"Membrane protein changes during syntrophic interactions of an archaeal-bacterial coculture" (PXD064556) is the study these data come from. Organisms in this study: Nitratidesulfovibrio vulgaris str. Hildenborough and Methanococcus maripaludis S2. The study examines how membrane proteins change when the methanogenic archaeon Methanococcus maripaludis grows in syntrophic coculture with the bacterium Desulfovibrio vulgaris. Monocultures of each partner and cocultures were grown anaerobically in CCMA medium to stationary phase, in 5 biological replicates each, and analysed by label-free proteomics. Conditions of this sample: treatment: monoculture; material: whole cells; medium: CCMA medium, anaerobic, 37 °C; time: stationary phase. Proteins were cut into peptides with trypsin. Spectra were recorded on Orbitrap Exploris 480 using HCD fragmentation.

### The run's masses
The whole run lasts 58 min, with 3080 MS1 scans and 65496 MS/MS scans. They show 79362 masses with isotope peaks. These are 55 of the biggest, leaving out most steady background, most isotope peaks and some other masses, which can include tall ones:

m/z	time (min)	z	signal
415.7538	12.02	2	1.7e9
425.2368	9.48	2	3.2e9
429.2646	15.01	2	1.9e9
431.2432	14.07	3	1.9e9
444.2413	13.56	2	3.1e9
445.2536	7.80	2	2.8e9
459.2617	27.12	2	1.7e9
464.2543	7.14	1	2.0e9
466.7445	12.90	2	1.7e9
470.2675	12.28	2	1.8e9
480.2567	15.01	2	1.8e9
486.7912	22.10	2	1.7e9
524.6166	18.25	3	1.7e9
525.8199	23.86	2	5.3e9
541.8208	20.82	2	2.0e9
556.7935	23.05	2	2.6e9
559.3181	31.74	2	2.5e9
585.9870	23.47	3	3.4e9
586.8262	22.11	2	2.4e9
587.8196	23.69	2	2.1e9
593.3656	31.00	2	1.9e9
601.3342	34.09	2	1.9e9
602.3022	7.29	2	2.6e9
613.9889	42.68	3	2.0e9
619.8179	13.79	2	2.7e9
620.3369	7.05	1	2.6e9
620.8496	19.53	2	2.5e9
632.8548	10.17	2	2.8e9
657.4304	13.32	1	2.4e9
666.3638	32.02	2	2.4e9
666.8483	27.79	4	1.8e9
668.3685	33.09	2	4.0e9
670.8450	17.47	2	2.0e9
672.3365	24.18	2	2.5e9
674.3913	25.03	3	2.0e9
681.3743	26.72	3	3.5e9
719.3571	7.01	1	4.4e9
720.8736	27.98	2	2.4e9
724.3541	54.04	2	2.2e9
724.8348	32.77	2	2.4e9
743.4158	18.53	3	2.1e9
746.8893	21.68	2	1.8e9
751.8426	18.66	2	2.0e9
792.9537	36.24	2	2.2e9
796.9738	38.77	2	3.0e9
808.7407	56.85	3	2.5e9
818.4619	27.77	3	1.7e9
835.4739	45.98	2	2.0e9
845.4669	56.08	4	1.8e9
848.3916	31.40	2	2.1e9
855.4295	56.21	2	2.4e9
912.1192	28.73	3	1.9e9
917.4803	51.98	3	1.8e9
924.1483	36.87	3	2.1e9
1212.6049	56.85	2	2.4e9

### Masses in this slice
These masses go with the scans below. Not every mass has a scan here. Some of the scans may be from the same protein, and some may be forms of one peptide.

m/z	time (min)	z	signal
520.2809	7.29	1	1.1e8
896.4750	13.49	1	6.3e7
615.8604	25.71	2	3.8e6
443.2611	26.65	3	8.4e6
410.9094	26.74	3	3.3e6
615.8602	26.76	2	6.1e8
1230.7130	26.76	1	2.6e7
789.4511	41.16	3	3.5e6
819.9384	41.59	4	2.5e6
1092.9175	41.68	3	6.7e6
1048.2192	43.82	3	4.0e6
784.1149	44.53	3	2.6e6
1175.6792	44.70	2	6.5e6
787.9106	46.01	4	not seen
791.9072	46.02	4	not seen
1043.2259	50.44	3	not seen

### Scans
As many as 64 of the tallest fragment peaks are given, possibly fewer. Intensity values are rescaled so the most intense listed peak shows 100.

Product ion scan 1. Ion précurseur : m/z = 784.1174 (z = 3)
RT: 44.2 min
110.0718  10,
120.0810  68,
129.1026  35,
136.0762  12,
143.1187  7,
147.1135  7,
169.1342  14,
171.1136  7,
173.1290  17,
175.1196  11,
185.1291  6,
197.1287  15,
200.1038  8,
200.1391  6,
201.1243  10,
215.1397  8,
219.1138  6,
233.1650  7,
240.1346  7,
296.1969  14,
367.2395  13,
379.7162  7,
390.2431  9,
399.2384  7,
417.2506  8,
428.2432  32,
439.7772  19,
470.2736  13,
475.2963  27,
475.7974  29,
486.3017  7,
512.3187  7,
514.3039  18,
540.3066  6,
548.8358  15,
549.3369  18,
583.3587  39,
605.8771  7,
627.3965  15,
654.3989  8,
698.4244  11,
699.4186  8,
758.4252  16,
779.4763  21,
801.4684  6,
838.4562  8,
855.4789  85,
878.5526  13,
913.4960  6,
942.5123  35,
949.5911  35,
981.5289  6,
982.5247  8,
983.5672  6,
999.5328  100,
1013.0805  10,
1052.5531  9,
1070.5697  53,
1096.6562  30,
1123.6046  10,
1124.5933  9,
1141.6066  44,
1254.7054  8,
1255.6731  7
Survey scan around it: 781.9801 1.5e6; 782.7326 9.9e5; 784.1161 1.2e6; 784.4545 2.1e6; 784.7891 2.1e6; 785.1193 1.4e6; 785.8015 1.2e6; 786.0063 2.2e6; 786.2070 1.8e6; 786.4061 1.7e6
Leading candidate: AKQAAIPVVAFIAAGSPPMILER, 0.99
Protein: 5,10-methylenetetrahydromethanopterin reductase (mer, Q6M159)
Assigned peaks:
y9 999.5328
y7 855.4789
F immonium 120.0810
y10 1070.5697
y11 1141.6066
b6 583.3587
b10 949.5911
y8 942.5123
y7++ 428.2432
b11 1096.6562
b10++ isotope 475.7974
b10++ 475.2963
b8 779.4763
b9++ 439.7772
internal PVVAF 514.3039
b11++ isotope 549.3369
y6 758.4252
b11++ 548.8358
internal PV 197.1287
internal PVV 296.1969
internal PV-CO 169.1342
b5 470.2736
b9 878.5526
y1 175.1196
y11-H2O 1123.6046
y10-H2O 1052.5531
b8++ 390.2431
y7-NH3 838.4562
internal QA 200.1038
y3 417.2506
y4-H2O 512.3187
internal VA 171.1136
internal VA-CO 143.1187
y6++ 379.7162
b4 399.2384
internal AI 185.1291
internal AF 219.1138
b2 200.1391
y9-H2O 981.5289

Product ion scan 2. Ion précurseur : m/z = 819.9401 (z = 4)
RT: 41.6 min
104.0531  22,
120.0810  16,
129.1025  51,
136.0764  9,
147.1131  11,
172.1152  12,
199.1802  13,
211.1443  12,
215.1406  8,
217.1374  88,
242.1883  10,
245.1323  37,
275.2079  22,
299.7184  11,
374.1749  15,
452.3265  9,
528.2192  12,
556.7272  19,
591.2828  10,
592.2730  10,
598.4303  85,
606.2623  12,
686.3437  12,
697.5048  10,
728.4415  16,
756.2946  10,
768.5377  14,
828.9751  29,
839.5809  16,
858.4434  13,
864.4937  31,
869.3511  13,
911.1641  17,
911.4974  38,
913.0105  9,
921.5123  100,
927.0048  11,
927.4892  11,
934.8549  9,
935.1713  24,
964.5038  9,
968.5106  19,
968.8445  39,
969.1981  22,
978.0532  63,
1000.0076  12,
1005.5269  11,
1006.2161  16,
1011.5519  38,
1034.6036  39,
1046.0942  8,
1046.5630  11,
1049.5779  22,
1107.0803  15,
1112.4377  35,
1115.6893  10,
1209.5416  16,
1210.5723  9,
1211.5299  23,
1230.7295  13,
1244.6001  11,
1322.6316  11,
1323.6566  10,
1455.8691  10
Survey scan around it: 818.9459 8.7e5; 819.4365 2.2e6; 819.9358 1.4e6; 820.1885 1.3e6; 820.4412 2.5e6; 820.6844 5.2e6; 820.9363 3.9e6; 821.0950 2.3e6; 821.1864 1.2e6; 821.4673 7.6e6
Leading candidate: MLETAGEIADGVLINASNPKDFEAAVPLIKK plus a sodium ion in place of a proton (+21.982 Da), site not determined, 0.90
Protein: 5,10-methylenetetrahydromethanopterin reductase (mer, Q6M159)
Assigned peaks:
y17++ 921.5123
a2 217.1374
y5 598.4303
y18++ 978.0532
y1-H2O 129.1025
y19++ 1034.6036
y28+++ isotope 968.8445
y26+++ isotope 911.4974
y29+++ 1011.5519
b2 245.1323
y16++ 864.4937
y15++ 828.9751
y2 275.2079
M immonium 104.0531
y28+++ 968.5106
y26+++ 911.1641
y8 839.5809
b12 1209.5416
F immonium 120.0810
y13++ 728.4415
b3 374.1749
y7 768.5377
y11 1230.7295
internal PL 211.1443
y1 147.1131
y5++ 299.7184
b13 1322.6316
internal IK 242.1883
y13 1455.8691
y10 1115.6893
y6 697.5048
internal PLIK 452.3265
y17-NH3++ 913.0105
b23-H2O++ 1210.5723
y27+++ 934.8549

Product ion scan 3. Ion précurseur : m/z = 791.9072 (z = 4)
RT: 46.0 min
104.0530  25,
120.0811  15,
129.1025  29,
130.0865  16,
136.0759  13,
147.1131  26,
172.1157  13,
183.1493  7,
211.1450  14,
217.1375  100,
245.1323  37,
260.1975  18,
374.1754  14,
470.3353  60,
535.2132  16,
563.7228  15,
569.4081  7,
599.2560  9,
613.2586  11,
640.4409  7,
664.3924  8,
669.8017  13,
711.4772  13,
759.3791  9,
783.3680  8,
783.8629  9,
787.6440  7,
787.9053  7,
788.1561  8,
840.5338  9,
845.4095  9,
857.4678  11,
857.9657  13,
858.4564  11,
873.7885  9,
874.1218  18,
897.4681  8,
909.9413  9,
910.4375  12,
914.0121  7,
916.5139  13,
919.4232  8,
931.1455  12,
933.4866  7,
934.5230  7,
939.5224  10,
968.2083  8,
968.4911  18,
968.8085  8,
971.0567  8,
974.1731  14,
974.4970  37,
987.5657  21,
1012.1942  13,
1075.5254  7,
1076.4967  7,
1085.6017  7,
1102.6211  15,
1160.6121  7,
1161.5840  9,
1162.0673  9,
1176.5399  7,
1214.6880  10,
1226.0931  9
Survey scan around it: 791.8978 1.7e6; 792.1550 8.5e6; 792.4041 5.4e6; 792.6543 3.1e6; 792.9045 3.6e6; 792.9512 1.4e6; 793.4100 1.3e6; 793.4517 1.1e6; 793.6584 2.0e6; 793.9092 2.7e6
Relative to scan 2, the neutral mass is about 112.13 Da lighter. The peaks in common include that scan's b2, b3 and y1. Moved by the same mass, divided by the ion's charge: scan 2's y26+++ to 873.7885 (y25+++ here), y27+++ to 897.4681 (y26+++ here), y28+++ to 931.1455 (y27+++ here), y29+++ to 974.1731 (y28+++ here).
Leading candidate: MLETAGEIADGVLINASNPKDFEAAVPLIK with a potassium ion in place of a proton (+37.956 Da) (unlocalised), 0.90
Protein: 5,10-methylenetetrahydromethanopterin reductase (mer, Q6M159)
Assigned peaks:
a2 217.1375
y4 470.3353
b2 245.1323
y1-H2O 129.1025
y1 147.1131
M immonium 104.0530
y2 260.1975
y25+++ isotope 874.1218
y1-NH3 130.0865
F immonium 120.0811
y10 1102.6211
internal PL 211.1450
b3 374.1754
y28+++ 974.1731
y16++ isotope 857.9657
y7 711.4772
y27+++ 931.1455
y16++ 857.4678
y25+++ 873.7885
b8 845.4095
y8 840.5338
y26+++ 897.4681
y12++ 664.3924
internal PL-CO 183.1493
precursor-NH3++++ 787.6440
y17++ 914.0121
y22++ 1160.6121
y10-NH3 1085.6017
y6 640.4409
y5 569.4081

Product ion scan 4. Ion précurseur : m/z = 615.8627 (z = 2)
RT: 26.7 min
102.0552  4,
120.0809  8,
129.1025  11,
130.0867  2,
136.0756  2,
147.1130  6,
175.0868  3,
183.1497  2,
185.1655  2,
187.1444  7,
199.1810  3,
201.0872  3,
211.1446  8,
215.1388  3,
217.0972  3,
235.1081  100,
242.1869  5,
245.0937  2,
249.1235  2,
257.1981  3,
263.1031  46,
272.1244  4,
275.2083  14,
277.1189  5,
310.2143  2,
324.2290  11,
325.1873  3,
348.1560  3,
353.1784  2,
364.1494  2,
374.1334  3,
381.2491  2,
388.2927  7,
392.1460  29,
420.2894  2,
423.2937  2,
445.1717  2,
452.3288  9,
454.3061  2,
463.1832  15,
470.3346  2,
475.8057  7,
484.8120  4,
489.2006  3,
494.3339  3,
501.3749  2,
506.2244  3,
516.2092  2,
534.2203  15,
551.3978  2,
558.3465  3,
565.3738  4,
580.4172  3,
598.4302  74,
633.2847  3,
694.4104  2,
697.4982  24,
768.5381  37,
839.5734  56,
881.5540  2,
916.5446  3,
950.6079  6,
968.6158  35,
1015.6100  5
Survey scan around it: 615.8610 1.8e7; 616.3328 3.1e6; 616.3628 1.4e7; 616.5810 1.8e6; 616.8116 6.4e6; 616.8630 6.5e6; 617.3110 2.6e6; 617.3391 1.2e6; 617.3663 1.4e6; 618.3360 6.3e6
Compared with scan 2, this peptide measures about 2046.02 Da lighter. The peaks in common include scan 2's y1, y2, y5, y6, y7 and y8.
Leading candidate: DFEAAVPLIKK, 0.99
Protein: 5,10-methylenetetrahydromethanopterin reductase (mer, Q6M159)
Assigned peaks:
a2 235.1081
y5 598.4302
y8 839.5734
b2 263.1031
y7 768.5381
y9 968.6158
b3 392.1460
y6 697.4982
b4 463.1832
b5 534.2203
y2 275.2083
y1-H2O 129.1025
internal PLI 324.2290
F immonium 120.0809
internal PL 211.1446
y9-H2O++ 475.8057
y3 388.2927
y1 147.1130
y9-H2O 950.6079
internal FE 277.1189
internal IK 242.1869
E immonium 102.0552
internal EAA 272.1244
y9++ 484.8120
internal EA 201.0872
b6 633.2847
b3-H2O 374.1334
a5 506.2244
y2-H2O 257.1981
y10++ 558.3465
internal FEA 348.1560
b4-H2O 445.1717
a3 364.1494
internal AVPL 381.2491
internal VPL 310.2143
b5-H2O 516.2092
y8++ 420.2894
y1-NH3 130.0867
internal FE-CO 249.1235
b2-H2O 245.0937
internal PL-CO 183.1497
y4 501.3749

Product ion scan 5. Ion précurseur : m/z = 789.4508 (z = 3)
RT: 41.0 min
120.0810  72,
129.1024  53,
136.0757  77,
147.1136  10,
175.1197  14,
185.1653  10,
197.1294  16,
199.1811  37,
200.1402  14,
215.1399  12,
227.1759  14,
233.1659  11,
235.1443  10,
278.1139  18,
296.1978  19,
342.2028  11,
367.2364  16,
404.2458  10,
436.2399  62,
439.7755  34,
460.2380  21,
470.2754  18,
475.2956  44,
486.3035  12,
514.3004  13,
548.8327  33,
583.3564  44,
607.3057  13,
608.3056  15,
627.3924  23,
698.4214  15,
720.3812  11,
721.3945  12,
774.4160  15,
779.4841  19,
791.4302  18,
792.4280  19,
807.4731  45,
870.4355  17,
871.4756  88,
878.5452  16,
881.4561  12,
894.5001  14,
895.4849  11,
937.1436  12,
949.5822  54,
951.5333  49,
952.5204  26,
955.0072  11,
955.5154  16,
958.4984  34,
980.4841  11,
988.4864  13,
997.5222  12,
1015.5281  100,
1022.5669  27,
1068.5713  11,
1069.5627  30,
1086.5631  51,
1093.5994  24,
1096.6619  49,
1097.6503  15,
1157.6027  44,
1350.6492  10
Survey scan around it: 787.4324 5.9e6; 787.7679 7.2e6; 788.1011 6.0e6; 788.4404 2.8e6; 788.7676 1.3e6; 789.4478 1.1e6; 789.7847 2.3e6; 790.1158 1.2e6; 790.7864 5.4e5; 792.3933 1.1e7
Compared with scan 1, this peptide measures about 16.00 Da heavier. Shared peaks include scan 1's b8, b9, b9++, b10, b10++, b11, b11++ and y1. Moved by the same mass, divided by the ion's charge: that scan's y6 to 774.4160, y7 to 871.4756, y7++ to 436.2399, y8 to 958.4984, y9 to 1015.5281.
Leading candidate: AKQAAIPVVAFIAAGSPPM(+15.99)ILER, 0.99
Protein: 5,10-methylenetetrahydromethanopterin reductase (mer, Q6M159)
Assigned peaks:
y9 1015.5281
y7 871.4756
F immonium 120.0810
y7++ 436.2399
b10 949.5822
y10 1086.5631
y9-CH4SO 951.5333
b11 1096.6619
y7-CH4SO 807.4731
b6 583.3564
b10++ 475.2956
y11 1157.6027
internal IL-CO 199.1811
y8 958.4984
b9++ 439.7755
b11++ 548.8327
y10-CH4SO 1022.5669
y11-CH4SO 1093.5994
internal PVVAFI 627.3924
b8 779.4841
internal PVV 296.1978
b5 470.2754
internal PV 197.1294
internal PVVA 367.2364
b9 878.5452
y6 774.4160
internal IL 227.1759
b2 200.1402
y1 175.1197
internal PVVAF 514.3004
y9-H2O 997.5222
y10-H2O 1068.5713

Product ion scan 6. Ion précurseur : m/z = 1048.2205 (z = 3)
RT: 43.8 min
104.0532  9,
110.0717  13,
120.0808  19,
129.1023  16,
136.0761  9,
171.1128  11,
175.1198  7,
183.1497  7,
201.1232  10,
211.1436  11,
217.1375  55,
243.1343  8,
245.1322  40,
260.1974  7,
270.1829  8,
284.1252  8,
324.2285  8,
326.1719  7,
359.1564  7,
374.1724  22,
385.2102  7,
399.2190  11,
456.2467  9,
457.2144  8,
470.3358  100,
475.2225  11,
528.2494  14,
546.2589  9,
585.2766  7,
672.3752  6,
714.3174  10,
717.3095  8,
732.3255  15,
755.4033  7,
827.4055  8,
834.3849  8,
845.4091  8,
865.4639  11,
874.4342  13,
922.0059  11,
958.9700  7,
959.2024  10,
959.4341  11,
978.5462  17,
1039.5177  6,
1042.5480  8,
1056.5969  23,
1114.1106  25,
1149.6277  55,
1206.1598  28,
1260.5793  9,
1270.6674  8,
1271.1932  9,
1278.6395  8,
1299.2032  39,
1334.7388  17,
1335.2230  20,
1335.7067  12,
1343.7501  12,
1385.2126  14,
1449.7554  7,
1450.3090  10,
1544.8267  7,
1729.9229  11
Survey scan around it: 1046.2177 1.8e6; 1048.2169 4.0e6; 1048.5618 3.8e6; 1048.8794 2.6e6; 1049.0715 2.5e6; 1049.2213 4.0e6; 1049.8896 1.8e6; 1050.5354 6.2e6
Relative to scan 3, this peptide measures about 21.96 Da lighter. Shared peaks include that scan's b2, b3, b8, y2 and y4. Moved by the same mass, divided by the ion's charge: that scan's y22++ to 1149.6277.
Leading candidate: MLETAGEIADGVLINASNP(+15.99)KDFEAAVPLIK, 0.65
Protein: 5,10-methylenetetrahydromethanopterin reductase (mer, Q6M159), if the peptide is right
Assigned peaks:
y4 470.3358
a2 217.1375
y22++ 1149.6277
b2 245.1322
y25++ 1299.2032
y23++ 1206.1598
y21++ 1114.1106
y20++ 1056.5969
b3 374.1724
F immonium 120.0808
y18++ 978.5462
y26++ 1334.7388
y1-H2O 129.1023
b7 732.3255
y27++ 1385.2126
b5-H2O 528.2494
y12 1343.7501
internal AV 171.1128
y17++ 922.0059
b4 475.2225
y16 1729.9229
internal PL 211.1436
y16++ 865.4639
b7-H2O 714.3174
b5 546.2589
M immonium 104.0532
internal LE 243.1343
internal GVL 270.1829
y24++ 1270.6674
internal PLI 324.2285
b8 845.4091
b4-H2O 457.2144
b8-H2O 827.4055
precursor-NH3+++ 1042.5480
b25-H2O++ 1278.6395
y14 1544.8267
y28++ 1449.7554
internal PL-CO 183.1497
y2 260.1974
b6-H2O 585.2766
internal ETAG 359.1564
internal DGVL 385.2102
y12++ 672.3752

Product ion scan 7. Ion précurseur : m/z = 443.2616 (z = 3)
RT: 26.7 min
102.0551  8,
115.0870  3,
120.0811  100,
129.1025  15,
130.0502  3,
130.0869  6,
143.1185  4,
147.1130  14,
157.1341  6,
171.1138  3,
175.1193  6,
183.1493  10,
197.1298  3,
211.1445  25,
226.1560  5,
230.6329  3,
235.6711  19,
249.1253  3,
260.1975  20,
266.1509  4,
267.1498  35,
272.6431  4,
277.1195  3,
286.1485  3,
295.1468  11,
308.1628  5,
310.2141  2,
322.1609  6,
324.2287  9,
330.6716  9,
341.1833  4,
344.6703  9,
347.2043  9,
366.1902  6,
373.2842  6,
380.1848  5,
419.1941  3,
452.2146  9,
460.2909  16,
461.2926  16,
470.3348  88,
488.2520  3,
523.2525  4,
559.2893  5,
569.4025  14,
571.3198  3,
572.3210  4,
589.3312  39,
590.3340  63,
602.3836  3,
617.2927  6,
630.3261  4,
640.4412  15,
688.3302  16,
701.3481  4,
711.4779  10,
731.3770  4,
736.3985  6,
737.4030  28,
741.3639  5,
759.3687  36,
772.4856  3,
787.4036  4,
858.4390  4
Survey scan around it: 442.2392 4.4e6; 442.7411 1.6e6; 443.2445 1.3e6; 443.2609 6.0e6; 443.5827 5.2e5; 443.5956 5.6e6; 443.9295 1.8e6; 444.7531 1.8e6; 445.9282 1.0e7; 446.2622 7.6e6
Compared with scan 3, this peptide measures about 1836.84 Da lighter. Shared peaks include scan 3's y1, y2, y4, y5, y6 and y7.
Leading candidate: PKDFEAAVPLIK, 0.99
Protein: 5,10-methylenetetrahydromethanopterin reductase (mer, Q6M159)
Assigned peaks:
F immonium 120.0811
y4 470.3348
b7 759.3687
internal PL 211.1445
y2 260.1975
y4++ 235.6711
b6 688.3302
y6 640.4412
y1-H2O 129.1025
y5 569.4025
y1 147.1130
y7 711.4779
internal PL-CO 183.1493
internal PLI 324.2287
b6++ 344.6703
E immonium 102.0551
y1-NH3 130.0869
y3 373.2842
b5 617.2927
b7-H2O 741.3639
b7++ 380.1848
b2 226.1560
internal AV-CO 143.1185
b8 858.4390
a7 731.3770
b3 341.1833
internal FE 277.1195
b4 488.2520
internal AV 171.1138
internal FEAA 419.1941
internal VP 197.1298
internal FE-CO 249.1253
internal VPL 310.2141

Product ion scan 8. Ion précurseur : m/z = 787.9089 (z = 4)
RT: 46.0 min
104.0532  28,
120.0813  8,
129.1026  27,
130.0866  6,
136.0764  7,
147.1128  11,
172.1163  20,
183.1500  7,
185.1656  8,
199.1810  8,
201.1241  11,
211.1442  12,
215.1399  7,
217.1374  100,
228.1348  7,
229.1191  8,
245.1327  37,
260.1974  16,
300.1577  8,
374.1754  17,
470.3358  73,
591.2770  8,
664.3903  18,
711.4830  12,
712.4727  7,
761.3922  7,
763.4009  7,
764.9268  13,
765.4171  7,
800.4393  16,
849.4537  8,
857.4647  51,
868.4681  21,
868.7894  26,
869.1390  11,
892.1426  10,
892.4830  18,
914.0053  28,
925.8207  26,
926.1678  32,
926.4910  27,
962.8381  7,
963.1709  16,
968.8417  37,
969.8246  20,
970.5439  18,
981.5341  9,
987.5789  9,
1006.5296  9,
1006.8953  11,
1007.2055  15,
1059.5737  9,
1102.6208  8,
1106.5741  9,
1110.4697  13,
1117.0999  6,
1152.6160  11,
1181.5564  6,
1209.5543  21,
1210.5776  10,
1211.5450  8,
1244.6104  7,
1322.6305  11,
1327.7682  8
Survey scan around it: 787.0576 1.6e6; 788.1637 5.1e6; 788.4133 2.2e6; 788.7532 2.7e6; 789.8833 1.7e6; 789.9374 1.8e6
Relative to scan 2, the neutral mass is about 128.12 Da lighter. The peaks in common include scan 2's b2, b3, b12, b13 and y1. Shifted by that mass, divided by the ion's charge: that scan's y10 to 987.5789 (y9 here), y11 to 1102.6208 (y10 here), y13 to 1327.7682 (y12 here), y13++ to 664.3903 (y12++ here), y15++ to 764.9268 (y14++ here).
Leading candidate: MLETAGEIADGVLINASNPKDFEAAVPLIK + a sodium ion in place of a proton (+21.982 Da) (site open), 0.90
Protein: 5,10-methylenetetrahydromethanopterin reductase (mer, Q6M159)
Assigned peaks:
a2 217.1374
y4 470.3358
y16++ 857.4647
b2 245.1327
y28+++ 968.8417
y17++ 914.0053
M immonium 104.0532
y1-H2O 129.1026
y27+++ 925.8207
b12 1209.5543
y25+++ 868.4681
y18++ 970.5439
y26+++ isotope 892.4830
y12++ 664.3903
b3 374.1754
y15++ 800.4393
y2 260.1974
y14++ 764.9268
b11 1110.4697
internal PL 211.1442
y7 711.4830
y1 147.1128
y22++ 1152.6160
b13 1322.6305
b23-H2O++ 1210.5776
y26+++ 892.1426
y29+++ 1006.5296
y9 987.5789
F immonium 120.0813
y10 1102.6208
y12 1327.7682
internal GEI 300.1577
y24+++ 849.4537
internal IN 228.1348
internal PL-CO 183.1500
a12 1181.5564
y1-NH3 130.0866
y21++ 1117.0999

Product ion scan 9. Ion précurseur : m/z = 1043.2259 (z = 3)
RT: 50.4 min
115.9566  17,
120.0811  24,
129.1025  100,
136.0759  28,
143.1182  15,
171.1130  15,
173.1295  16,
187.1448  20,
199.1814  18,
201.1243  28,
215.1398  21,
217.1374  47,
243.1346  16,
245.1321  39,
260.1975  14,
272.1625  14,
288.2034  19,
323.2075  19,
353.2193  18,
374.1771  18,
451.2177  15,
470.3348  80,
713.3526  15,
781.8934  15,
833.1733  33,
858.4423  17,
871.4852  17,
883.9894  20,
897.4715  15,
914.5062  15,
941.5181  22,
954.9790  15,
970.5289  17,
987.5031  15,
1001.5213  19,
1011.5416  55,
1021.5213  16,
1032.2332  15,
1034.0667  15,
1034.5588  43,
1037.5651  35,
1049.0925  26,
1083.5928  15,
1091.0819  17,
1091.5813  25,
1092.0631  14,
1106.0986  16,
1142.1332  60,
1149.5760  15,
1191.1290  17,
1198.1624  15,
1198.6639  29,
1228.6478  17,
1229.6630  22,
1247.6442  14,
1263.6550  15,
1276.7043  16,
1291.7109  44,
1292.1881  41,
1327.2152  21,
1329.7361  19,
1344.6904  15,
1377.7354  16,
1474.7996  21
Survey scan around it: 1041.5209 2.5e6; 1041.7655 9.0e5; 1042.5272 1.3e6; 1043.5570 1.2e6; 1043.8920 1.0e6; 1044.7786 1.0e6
Relative to scan 8, this peptide measures about 20.95 Da lighter. Recurring here: that scan's b2, b3, y2 and y4. Moved by the same mass, divided by the ion's charge: that scan's y22++ to 1142.1332.
Leading candidate: MLETAGEIADGVLIN(+0.98)ASNPKDFEAAVPLIK, 0.55; alternatively MLETAGEIADGVLINASN(+0.98)PKDFEAAVPLIK, 0.25
Protein: 5,10-methylenetetrahydromethanopterin reductase (mer, Q6M159), if the peptide is right
Assigned peaks (first sequence):
y1-H2O 129.1025
y4 470.3348
y22++ 1142.1332
a2 217.1374
y25++ 1291.7109
b2 245.1321
y23++ 1198.6639
y20++ 1049.0925
F immonium 120.0811
y26++ 1327.2152
y3++ 187.1448
b3 374.1771
y27++ 1377.7354
y17++ 914.5062
y2 260.1975

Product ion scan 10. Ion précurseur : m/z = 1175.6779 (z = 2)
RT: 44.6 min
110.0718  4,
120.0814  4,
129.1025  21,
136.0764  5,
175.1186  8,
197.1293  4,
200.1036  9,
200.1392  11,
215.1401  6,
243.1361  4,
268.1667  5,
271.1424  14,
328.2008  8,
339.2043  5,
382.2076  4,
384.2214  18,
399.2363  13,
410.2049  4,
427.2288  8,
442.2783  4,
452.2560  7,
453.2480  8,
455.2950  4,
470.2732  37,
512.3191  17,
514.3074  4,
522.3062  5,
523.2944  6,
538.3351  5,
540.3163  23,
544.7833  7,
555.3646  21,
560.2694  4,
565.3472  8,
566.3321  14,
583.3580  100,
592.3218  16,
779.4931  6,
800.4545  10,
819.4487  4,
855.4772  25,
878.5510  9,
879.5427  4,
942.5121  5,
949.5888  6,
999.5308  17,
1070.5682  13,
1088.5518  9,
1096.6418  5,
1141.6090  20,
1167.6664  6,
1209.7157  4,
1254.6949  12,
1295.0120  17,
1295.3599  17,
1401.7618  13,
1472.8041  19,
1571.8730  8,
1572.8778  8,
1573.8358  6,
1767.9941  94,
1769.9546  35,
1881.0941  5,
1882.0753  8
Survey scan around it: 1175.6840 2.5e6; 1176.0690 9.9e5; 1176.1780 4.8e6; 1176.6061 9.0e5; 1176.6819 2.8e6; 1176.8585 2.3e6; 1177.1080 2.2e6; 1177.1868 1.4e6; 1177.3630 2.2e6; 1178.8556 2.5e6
The same neutral mass as scan 1, in a different charge state and at about the same time. The peaks in common include that scan's b10, b11, y1, y7, y8, y9, y10 and y11.
Leading candidate: AKQAAIPVVAFIAAGSPPMILER, 0.99
Protein: 5,10-methylenetetrahydromethanopterin reductase (mer, Q6M159)
Assigned peaks:
b6 583.3580
y17 1767.9941
b5 470.2732
y7 855.4772
b11-NH3++ 540.3163
a6 555.3646
y11 1141.6090
y14 1472.8041
y9 999.5308
y4-H2O 512.3191
internal QAA 271.1424
b6-NH3 566.3321
y10 1070.5682
b4 399.2363
y13 1401.7618
y12 1254.6949
b2 200.1392
internal QA 200.1036
b9 878.5510
b3 328.2008
y15 isotope 1572.8778
y1 175.1186
b5-NH3 453.2480
b6-H2O 565.3472
y15 1571.8730
b5-H2O 452.2560
b10 949.5888
internal LE-CO 215.1401
y8 942.5121
y18 1881.0941
b11 1096.6418
a5 442.2783
internal PV 197.1293
internal LE 243.1361
F immonium 120.0814
internal PVVAF 514.3074
b4-NH3 382.2076

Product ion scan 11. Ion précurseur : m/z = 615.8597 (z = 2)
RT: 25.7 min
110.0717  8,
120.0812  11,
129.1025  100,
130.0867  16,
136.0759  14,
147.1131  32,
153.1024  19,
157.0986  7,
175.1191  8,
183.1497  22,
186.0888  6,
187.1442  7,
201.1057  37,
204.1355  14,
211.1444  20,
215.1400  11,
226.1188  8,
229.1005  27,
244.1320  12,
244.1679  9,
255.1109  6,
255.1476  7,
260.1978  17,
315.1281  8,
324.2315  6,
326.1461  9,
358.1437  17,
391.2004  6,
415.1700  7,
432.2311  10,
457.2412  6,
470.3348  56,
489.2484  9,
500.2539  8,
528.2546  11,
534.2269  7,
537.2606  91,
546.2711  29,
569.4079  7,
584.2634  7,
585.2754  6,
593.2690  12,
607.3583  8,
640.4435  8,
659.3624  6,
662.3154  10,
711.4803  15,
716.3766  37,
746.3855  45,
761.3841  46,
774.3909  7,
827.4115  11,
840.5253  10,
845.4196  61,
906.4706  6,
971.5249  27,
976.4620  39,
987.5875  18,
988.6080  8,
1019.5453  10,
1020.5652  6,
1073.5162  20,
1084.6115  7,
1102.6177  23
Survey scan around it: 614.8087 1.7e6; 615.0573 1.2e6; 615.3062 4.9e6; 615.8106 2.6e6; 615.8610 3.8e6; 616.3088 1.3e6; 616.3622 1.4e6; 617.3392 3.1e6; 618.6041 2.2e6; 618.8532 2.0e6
Compared with scan 7, the neutral mass is about 97.06 Da lighter. Shared peaks include scan 7's y1, y2, y4, y5, y6 and y7. Moved by the same mass: scan 7's b3 to 244.1320 (b2 here), b4 to 391.2004 (b3 here), b7 to 662.3154 (b6 here), b8 to 761.3841 (b7 here).
Leading candidate: KDFEAAVPLIK, 0.99
Protein: 5,10-methylenetetrahydromethanopterin reductase (mer, Q6M159)
Assigned peaks:
y1-H2O 129.1025
y4 470.3348
b7 761.3841
y1 147.1131
b9 971.5249
y10 1102.6177
y9 987.5875
y2 260.1978
y1-NH3 130.0867
y7 711.4803
b2 244.1320
F immonium 120.0812
y8 840.5253
b6 662.3154
b2-H2O 226.1188
y6 640.4435
b10 1084.6115
y5 569.4079
internal PLI 324.2315
b3 391.2004

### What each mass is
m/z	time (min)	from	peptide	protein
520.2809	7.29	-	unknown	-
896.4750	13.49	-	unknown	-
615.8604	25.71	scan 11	KDFEAAVPLIK	mer
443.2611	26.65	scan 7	PKDFEAAVPLIK	mer
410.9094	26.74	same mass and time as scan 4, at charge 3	DFEAAVPLIKK	mer
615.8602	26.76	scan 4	DFEAAVPLIKK	mer
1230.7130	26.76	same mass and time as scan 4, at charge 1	DFEAAVPLIKK	mer
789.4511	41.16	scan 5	AKQAAIPVVAFIAAGSPPM(+15.99)ILER	mer
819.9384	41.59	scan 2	MLETAGEIADGVLINASNPKDFEAAVPLIKK, carrying a sodium ion in place of a proton (+21.982 Da) at an undetermined site	mer
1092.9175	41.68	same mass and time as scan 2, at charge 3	MLETAGEIADGVLINASNPKDFEAAVPLIKK + a sodium ion in place of a proton (+21.982 Da) (site open)	mer
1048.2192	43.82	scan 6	MLETAGEIADGVLINASNP(+15.99)KDFEAAVPLIK (uncertain)	mer, if the peptide is right
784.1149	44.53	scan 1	AKQAAIPVVAFIAAGSPPMILER	mer
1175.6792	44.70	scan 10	AKQAAIPVVAFIAAGSPPMILER	mer
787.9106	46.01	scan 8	MLETAGEIADGVLINASNPKDFEAAVPLIK, carrying a sodium ion in place of a proton (+21.982 Da) at an undetermined site	mer
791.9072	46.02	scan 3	MLETAGEIADGVLINASNPKDFEAAVPLIK with a potassium ion in place of a proton (+37.956 Da); the site is not settled	mer
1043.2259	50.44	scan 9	MLETAGEIADGVLIN(+0.98)ASNPKDFEAAVPLIK (uncertain)	mer, if the peptide is right

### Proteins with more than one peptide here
- Scans 1, 2, 3, 4, 5, 7, 8, 10 and 11: 6 peptides of 5,10-methylenetetrahydromethanopterin reductase (mer, Q6M159). These scans cover residues 155-185 and 214-236 of its 320 residues. Scans 6 and 9 may belong here too.